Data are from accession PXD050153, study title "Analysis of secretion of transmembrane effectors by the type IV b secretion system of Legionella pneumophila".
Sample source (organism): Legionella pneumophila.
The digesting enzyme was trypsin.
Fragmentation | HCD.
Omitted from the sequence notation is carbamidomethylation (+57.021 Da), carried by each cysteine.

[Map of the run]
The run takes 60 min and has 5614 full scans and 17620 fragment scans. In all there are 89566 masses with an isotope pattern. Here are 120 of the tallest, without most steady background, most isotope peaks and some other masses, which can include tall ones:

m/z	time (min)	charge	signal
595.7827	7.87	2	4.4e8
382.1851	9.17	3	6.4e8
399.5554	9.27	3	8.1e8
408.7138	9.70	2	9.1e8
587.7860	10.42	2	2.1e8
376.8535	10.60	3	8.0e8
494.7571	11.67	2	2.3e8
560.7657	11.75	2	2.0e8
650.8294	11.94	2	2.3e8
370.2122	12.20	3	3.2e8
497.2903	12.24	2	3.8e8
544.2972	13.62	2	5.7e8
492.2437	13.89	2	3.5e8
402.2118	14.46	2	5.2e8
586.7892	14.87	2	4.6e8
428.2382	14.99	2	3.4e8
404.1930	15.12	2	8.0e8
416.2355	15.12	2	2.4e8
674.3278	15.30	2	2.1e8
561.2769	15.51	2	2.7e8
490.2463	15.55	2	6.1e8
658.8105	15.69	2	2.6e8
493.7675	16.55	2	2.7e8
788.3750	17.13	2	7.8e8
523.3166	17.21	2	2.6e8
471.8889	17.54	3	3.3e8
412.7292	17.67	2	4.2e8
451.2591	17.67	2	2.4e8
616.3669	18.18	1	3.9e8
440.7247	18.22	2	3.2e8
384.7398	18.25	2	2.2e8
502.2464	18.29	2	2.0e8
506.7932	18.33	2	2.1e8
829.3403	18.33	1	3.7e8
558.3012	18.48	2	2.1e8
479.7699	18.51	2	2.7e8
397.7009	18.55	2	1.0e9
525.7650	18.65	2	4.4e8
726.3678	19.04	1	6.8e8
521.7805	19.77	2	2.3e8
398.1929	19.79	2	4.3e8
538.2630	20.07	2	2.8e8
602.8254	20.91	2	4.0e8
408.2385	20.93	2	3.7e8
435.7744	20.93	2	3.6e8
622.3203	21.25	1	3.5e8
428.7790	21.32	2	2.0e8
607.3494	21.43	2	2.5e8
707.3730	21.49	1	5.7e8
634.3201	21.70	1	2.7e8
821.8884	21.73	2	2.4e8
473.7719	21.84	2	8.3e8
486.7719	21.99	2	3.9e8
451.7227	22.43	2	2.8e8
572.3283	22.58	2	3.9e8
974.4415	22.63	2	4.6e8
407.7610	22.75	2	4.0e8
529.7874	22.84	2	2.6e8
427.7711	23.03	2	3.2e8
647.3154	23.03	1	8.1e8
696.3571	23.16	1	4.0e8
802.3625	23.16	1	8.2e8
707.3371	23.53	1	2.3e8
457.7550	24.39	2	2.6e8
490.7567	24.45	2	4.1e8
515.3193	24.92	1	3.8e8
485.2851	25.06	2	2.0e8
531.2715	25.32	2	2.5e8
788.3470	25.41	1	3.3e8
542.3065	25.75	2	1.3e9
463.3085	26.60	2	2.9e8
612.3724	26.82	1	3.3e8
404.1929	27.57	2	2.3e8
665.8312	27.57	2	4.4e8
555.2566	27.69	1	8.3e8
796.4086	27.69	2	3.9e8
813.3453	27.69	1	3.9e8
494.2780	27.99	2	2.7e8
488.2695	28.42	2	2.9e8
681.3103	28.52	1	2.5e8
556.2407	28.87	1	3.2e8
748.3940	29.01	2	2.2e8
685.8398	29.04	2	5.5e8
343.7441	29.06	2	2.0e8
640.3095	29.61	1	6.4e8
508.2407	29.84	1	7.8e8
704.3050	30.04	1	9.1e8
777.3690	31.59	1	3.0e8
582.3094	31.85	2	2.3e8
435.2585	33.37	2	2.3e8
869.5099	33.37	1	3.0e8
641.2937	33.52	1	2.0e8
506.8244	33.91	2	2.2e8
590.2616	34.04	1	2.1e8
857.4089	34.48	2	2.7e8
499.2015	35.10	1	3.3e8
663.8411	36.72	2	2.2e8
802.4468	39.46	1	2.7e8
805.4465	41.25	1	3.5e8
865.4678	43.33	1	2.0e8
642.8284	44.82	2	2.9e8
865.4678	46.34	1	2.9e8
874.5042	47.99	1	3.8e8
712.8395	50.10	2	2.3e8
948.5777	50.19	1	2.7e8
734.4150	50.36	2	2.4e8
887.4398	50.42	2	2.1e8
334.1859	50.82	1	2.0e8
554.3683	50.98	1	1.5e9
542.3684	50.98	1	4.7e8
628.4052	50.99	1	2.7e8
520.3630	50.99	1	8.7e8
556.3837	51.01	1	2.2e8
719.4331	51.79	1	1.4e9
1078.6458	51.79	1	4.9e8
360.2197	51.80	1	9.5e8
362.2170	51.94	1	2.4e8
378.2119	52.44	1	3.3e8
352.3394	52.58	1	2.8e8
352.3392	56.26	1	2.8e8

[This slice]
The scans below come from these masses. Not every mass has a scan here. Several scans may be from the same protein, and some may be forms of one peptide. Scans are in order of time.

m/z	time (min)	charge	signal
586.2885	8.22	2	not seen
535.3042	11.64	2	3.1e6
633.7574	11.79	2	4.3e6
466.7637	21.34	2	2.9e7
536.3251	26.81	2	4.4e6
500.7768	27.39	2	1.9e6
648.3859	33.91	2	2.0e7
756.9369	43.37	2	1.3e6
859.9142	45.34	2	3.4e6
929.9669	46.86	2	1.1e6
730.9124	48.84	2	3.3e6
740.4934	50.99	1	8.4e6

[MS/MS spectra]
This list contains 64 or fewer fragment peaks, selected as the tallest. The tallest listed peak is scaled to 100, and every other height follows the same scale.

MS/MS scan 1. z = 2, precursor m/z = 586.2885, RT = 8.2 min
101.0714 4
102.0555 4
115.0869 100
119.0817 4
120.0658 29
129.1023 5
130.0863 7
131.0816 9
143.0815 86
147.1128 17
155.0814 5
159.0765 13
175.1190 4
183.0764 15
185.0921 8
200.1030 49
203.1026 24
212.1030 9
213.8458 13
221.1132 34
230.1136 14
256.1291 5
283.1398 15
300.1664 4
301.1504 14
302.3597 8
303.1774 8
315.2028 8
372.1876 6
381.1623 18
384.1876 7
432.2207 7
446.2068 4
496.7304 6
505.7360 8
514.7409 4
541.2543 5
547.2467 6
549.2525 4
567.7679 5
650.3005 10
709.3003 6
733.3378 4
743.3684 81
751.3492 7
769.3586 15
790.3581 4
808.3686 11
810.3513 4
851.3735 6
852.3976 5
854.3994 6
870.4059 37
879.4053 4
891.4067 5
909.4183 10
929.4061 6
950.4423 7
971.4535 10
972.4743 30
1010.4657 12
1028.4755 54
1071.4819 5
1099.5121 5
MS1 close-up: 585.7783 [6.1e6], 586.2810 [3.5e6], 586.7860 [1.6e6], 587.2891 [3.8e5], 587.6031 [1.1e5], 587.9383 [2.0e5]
Rank 1: AQTQPVDEQR (99%)
Interpreted peaks: Q immonium at 101.0714; E immonium at 102.0555; y_1 at 175.1190; b_2-NH3 at 183.0764; b_2 at 200.1030; b_3-H2O at 283.1398; b_3 at 301.1504; y_2 at 303.1774; y_6++ at 372.1876; y_3 at 432.2207; y_4 at 547.2467; y_6 at 743.3684; y_7-NH3 at 854.3994; y_8 at 972.4743

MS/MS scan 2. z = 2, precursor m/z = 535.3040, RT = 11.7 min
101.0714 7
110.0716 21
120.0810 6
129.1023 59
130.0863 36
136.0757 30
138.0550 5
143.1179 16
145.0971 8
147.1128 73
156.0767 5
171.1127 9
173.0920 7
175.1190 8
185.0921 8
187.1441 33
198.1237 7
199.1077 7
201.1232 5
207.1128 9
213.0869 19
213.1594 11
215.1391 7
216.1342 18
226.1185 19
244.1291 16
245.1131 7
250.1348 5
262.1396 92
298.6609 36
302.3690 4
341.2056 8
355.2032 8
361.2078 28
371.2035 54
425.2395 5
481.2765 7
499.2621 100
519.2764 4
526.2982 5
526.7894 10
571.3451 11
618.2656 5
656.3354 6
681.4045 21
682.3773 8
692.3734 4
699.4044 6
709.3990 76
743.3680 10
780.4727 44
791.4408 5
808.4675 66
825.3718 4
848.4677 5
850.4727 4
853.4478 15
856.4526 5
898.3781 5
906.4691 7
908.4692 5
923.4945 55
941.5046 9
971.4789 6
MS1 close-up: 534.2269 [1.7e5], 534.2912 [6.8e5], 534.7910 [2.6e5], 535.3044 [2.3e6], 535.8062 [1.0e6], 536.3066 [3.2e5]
Rank 1: RVDQPLVDK (99%)
Interpreted peaks: Q immonium at 101.0714; y_1-H2O at 129.1023; y_1-NH3 at 130.0863; y_1 at 147.1128; int(QP-CO) at 198.1237; int(LV) at 213.1594; int(QP) at 226.1185; y_2-H2O at 244.1291; y_2-NH3 at 245.1131; b_4++ at 250.1348; y_2 at 262.1396; b_5++ at 298.6609; b_6++ at 355.2032; y_3 at 361.2078; b_3 at 371.2035; int(PLVD) at 425.2395; b_4 at 499.2621; parent-H2O++ at 526.2982; parent-NH3++ at 526.7894; y_5 at 571.3451; a_6 at 681.4045; y_6-NH3 at 682.3773; b_6-NH3 at 692.3734; y_6 at 699.4044; b_6 at 709.3990; a_7 at 780.4727; b_7-NH3 at 791.4408; b_7 at 808.4675; b_8-NH3 at 906.4691; b_8 at 923.4945

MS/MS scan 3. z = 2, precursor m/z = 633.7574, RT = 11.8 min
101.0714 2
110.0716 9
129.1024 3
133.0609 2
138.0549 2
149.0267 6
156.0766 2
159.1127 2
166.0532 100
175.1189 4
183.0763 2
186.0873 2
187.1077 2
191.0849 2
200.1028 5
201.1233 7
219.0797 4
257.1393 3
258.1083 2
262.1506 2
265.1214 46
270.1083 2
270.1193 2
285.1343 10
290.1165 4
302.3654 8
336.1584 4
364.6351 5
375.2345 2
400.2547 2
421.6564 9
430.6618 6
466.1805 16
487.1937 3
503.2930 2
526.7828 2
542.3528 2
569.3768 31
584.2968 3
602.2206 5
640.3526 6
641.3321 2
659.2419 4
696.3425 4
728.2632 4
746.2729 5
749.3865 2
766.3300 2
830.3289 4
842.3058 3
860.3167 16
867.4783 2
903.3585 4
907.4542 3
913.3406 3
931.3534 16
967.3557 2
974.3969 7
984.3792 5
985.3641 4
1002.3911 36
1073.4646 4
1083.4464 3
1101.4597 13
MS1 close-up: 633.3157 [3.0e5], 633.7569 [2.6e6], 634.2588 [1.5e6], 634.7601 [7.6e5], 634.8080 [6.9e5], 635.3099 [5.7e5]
Rank 1: HFSDDGSNAAVM[+15.9949] (99%)
Interpreted peaks: H immonium at 110.0716; y_1 at 166.0532; int(NA) at 186.0873; y_2-CH4SO at 201.1233; a_2 at 257.1393; y_2 at 265.1214; b_2 at 285.1343; y_3 at 336.1584; b_7-H2O++ at 364.6351; b_8-H2O++ at 421.6564; b_8++ at 430.6618; b_9++ at 466.1805; b_4 at 487.1937; b_5 at 602.2206; b_6 at 659.2419; b_7-H2O at 728.2632; b_7 at 746.2729; b_8-H2O at 842.3058; b_8 at 860.3167; a_9 at 903.3585; b_9-H2O at 913.3406; b_9 at 931.3534; a_10 at 974.3969; b_10-H2O at 984.3792; b_10-NH3 at 985.3641; b_10 at 1002.3911; a_11 at 1073.4646; b_11-H2O at 1083.4464; b_11 at 1101.4597

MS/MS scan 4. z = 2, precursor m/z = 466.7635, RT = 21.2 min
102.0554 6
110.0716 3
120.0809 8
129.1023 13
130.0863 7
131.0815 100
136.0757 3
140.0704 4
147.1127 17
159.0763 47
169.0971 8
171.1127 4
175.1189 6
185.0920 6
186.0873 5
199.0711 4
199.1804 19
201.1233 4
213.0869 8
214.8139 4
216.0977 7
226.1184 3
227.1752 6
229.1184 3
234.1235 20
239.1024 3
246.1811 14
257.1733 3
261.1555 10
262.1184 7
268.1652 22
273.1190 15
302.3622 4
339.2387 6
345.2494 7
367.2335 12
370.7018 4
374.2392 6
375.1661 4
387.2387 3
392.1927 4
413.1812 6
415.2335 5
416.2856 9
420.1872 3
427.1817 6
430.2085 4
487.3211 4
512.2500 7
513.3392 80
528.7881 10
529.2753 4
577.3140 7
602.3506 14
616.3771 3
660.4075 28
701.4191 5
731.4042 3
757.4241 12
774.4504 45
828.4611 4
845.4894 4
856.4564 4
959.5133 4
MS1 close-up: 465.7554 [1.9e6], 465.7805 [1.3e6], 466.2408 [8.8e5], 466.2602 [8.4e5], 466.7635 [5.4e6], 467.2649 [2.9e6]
Rank 1: SANFPAVVK (99%)
Interpreted peaks: F immonium at 120.0809; y_1-H2O at 129.1023; y_1-NH3 at 130.0863; a_2 at 131.0815; y_1 at 147.1127; b_2 at 159.0763; int(PA) at 169.0971; int(AV) at 171.1127; int(AN) at 186.0873; int(NF-CO) at 234.1235; y_2 at 246.1811; y_5++ at 257.1733; int(NF) at 262.1184; int(PAV) at 268.1652; b_3 at 273.1190; y_3 at 345.2494; int(PAVV) at 367.2335; a_4 at 392.1927; int(FPAV) at 415.2335; y_4 at 416.2856; b_4 at 420.1872; int(ANFP) at 430.2085; y_5 at 513.3392; y_6 at 660.4075; y_7-NH3 at 757.4241; y_7 at 774.4504; y_8-NH3 at 828.4611; y_8 at 845.4894

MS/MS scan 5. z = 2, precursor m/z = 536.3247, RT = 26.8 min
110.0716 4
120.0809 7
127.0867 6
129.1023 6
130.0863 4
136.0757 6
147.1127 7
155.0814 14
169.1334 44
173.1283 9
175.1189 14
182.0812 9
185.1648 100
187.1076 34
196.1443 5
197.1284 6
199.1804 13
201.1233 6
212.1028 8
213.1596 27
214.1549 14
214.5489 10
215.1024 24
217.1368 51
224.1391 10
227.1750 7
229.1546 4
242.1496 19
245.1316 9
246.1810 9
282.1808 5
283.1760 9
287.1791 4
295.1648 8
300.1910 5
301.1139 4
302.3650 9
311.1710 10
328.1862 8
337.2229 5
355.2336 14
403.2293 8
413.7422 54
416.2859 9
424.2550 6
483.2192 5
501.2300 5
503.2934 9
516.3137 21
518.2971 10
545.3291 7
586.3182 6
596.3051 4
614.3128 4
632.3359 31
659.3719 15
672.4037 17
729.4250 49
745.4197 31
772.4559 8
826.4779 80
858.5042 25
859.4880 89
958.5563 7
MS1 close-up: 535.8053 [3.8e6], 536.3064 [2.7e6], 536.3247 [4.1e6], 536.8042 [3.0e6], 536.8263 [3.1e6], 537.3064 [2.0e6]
Rank 1: LVSLNEGIVK (99%)
Interpreted peaks: y_1-H2O at 129.1023; y_1-NH3 at 130.0863; y_1 at 147.1127; a_2 at 185.1648; b_2 at 213.1596; y_2-NH3 at 229.1546; y_2 at 246.1810; b_3-H2O at 282.1808; b_3 at 300.1910; int(NEG) at 301.1139; y_4 at 416.2859; y_5 at 545.3291; y_6 at 659.3719; y_7 at 772.4559; y_8 at 859.4880; y_9 at 958.5563

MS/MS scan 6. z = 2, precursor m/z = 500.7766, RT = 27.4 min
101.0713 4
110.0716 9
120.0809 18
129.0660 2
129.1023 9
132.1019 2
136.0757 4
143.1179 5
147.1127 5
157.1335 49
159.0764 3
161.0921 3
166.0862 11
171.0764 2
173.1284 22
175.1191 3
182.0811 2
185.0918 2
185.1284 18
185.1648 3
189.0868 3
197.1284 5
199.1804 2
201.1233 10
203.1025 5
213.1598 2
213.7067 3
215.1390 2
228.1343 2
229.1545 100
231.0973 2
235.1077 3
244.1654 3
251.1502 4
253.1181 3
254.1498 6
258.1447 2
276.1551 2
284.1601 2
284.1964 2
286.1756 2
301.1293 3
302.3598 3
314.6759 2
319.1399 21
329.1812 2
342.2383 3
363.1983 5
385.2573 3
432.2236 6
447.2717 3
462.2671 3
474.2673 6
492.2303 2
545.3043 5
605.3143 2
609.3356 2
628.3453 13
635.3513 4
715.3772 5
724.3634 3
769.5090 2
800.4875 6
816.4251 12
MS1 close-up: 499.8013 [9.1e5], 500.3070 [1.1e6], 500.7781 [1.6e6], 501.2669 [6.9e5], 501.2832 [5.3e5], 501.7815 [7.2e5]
Rank 1: AITSPVLHY (99%)
Interpreted peaks: H immonium at 110.0716; Y immonium at 136.0757; a_2 at 157.1335; y_1 at 182.0811; b_2 at 185.1284; int(SPV) at 284.1601; b_3 at 286.1756; y_2-H2O at 301.1293; y_5++ at 314.6759; y_2 at 319.1399; y_3 at 432.2236; int(PVLH) at 447.2717; y_5 at 628.3453; y_6 at 715.3772; y_7 at 816.4251

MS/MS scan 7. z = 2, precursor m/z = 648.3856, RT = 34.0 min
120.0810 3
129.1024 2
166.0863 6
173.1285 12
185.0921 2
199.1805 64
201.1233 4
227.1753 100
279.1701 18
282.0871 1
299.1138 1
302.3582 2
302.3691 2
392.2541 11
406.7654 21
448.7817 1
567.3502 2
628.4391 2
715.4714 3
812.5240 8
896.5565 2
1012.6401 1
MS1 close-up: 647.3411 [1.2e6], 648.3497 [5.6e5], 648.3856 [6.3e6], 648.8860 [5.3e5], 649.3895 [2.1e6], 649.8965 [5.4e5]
Rank 1: unknown

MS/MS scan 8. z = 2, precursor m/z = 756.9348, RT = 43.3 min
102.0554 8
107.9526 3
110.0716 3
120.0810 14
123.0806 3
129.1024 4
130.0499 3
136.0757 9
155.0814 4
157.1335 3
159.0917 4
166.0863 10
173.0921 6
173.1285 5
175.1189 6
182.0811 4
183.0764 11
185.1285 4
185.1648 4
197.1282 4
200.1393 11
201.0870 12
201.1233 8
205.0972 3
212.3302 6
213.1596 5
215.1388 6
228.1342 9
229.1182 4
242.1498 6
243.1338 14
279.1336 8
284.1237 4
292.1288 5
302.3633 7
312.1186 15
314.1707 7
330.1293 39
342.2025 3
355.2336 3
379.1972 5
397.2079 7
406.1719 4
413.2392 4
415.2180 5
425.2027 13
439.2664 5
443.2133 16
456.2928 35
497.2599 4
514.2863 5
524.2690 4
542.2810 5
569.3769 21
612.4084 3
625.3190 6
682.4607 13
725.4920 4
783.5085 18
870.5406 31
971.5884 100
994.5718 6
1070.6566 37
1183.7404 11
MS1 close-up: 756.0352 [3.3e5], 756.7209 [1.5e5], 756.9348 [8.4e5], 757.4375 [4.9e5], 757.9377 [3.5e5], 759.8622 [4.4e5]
Rank 1: EAELVTSTLLPLAR (99%)
Interpreted peaks: a_1 at 102.0554; int(LA-CO) at 157.1335; a_2 at 173.0921; int(VT-CO) at 173.1285; y_1 at 175.1189; b_2-H2O at 183.0764; int(LA) at 185.1285; int(LV-CO) at 185.1648; int(TL-H2O) at 197.1282; b_2 at 201.0870; int(VT) at 201.1233; int(LV) at 213.1596; int(TL) at 215.1388; int(EL) at 243.1338; b_3-H2O at 312.1186; int(AEL) at 314.1707; b_3 at 330.1293; int(ELV) at 342.2025; int(AELV) at 413.2392; a_4 at 415.2180; b_4-H2O at 425.2027; y_4-NH3 at 439.2664; b_4 at 443.2133; y_4 at 456.2928; a_5 at 514.2863; b_5-H2O at 524.2690; b_5 at 542.2810; y_5 at 569.3769; b_6-H2O at 625.3190; y_6 at 682.4607; y_7 at 783.5085; y_8 at 870.5406; y_9 at 971.5884; y_10 at 1070.6566; y_11 at 1183.7404

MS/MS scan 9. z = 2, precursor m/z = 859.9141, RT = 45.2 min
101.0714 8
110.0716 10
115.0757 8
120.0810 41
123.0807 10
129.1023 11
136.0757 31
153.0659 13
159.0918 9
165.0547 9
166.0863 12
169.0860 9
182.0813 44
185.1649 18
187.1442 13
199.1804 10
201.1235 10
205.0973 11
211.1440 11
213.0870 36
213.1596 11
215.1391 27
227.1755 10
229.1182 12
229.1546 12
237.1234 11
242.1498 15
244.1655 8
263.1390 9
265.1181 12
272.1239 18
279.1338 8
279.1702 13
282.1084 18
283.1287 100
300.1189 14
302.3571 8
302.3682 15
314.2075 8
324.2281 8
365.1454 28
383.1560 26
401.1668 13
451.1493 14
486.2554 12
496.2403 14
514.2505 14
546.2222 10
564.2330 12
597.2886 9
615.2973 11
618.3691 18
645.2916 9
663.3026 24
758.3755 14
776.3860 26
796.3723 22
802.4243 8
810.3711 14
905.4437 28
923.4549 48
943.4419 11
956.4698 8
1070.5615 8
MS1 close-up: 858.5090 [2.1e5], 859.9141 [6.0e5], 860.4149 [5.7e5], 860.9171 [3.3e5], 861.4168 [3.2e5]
Rank 1: VLTM[+15.9949]SDIFPDSTITY (99%)
Interpreted peaks: F immonium at 120.0810; Y immonium at 136.0757; y_1 at 182.0813; a_2 at 185.1649; int(LT-CO) at 187.1442; int(DI-CO) at 201.1235; int(PD) at 213.0870; b_2 at 213.1596; int(LT) at 215.1391; int(DI) at 229.1182; y_2-H2O at 265.1181; int(PDS-H2O) at 282.1084; y_2 at 283.1287; int(PDS) at 300.1189; b_3 at 314.2075; int(PDST) at 401.1668; int(TM[+15.9949]SD) at 451.1493; int(PDSTI) at 514.2505; int(PDSTIT) at 615.2973; b_6-H2O at 645.2916; b_6 at 663.3026; b_7-H2O at 758.3755; b_7 at 776.3860; y_7 at 796.3723; b_8-H2O at 905.4437; b_8 at 923.4549; y_8 at 943.4419

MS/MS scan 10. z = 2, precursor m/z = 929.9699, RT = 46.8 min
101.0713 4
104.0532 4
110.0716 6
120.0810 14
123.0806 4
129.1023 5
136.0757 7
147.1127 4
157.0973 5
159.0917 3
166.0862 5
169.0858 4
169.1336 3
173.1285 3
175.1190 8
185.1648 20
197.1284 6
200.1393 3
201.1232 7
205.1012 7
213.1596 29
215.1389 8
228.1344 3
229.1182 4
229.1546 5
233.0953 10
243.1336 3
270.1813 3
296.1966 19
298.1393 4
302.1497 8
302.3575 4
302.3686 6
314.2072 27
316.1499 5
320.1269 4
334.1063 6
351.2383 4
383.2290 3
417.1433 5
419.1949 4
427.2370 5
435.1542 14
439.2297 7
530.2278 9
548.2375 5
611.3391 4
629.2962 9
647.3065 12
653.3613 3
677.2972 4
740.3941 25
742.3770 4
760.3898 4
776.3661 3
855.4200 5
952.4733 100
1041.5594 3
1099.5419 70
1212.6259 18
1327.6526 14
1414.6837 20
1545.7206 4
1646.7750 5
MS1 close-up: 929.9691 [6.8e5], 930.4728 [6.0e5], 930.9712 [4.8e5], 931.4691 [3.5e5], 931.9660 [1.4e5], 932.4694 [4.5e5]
Rank 1: VLTMSDIFPDSTITYR (99%)
Interpreted peaks: M immonium at 104.0532; F immonium at 120.0810; Y immonium at 136.0757; y_1 at 175.1190; a_2 at 185.1648; int(LT-H2O) at 197.1284; int(DI-CO) at 201.1232; int(TM-CO) at 205.1012; b_2 at 213.1596; int(LT) at 215.1389; int(DI) at 229.1182; int(TM) at 233.0953; b_3-H2O at 296.1966; int(SDI-H2O) at 298.1393; b_3 at 314.2072; int(SDI) at 316.1499; int(TMS) at 320.1269; int(MSD) at 334.1063; b_4-H2O at 427.2370; int(TMSD) at 435.1542; y_3 at 439.2297; b_6-H2O at 629.2962; b_6 at 647.3065; y_5 at 653.3613; y_6 at 740.3941; b_7-H2O at 742.3770; b_7 at 760.3898; y_7 at 855.4200; y_8 at 952.4733; y_9 at 1099.5419; y_10 at 1212.6259; y_11 at 1327.6526; y_12 at 1414.6837; y_13 at 1545.7206; y_14 at 1646.7750

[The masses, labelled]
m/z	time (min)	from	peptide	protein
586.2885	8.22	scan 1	AQTQPVDEQR	Coiled coil domain protein (Q5ZUG2)
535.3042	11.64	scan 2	RVDQPLVDK	Cobalt/zinc/cadmium efflux RND transporter, outer membrane protein (Q5ZWS9)
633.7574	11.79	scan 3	HFSDDGSNAAVM[+15.9949]	Cobalt/zinc/cadmium efflux RND transporter, outer membrane protein (Q5ZWS9)
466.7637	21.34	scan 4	SANFPAVVK	DUF2165 domain-containing protein (A0AAN5Q299)
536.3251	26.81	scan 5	LVSLNEGIVK	Cobalt/zinc/cadmium efflux RND transporter, outer membrane protein (Q5ZWS9)
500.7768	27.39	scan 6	AITSPVLHY	DUF2165 domain-containing protein (A0AAN5Q299)
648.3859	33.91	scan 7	no label	-
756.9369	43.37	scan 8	EAELVTSTLLPLAR	Cobalt/zinc/cadmium efflux RND transporter, outer membrane protein (Q5ZWS9)
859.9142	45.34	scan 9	VLTM[+15.9949]SDIFPDSTITY	DUF2165 domain-containing protein (A0AAN5Q299)
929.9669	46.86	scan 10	VLTMSDIFPDSTITYR	DUF2165 domain-containing protein (A0AAN5Q299)
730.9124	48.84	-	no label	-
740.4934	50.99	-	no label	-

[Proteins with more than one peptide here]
- Scans 2, 3, 5 and 8: 4 peptides of Cobalt/zinc/cadmium efflux RND transporter, outer membrane protein (lpg1006, Q5ZWS9). These scans cover residues 150-159, 212-220, 275-286 and 340-353 of its 414 residues.
- Scans 4, 6, 9 and 10: 4 peptides of DUF2165 domain-containing protein (JBK99_06435, A0AAN5Q299). These scans cover residues 31-64 of its 163 residues.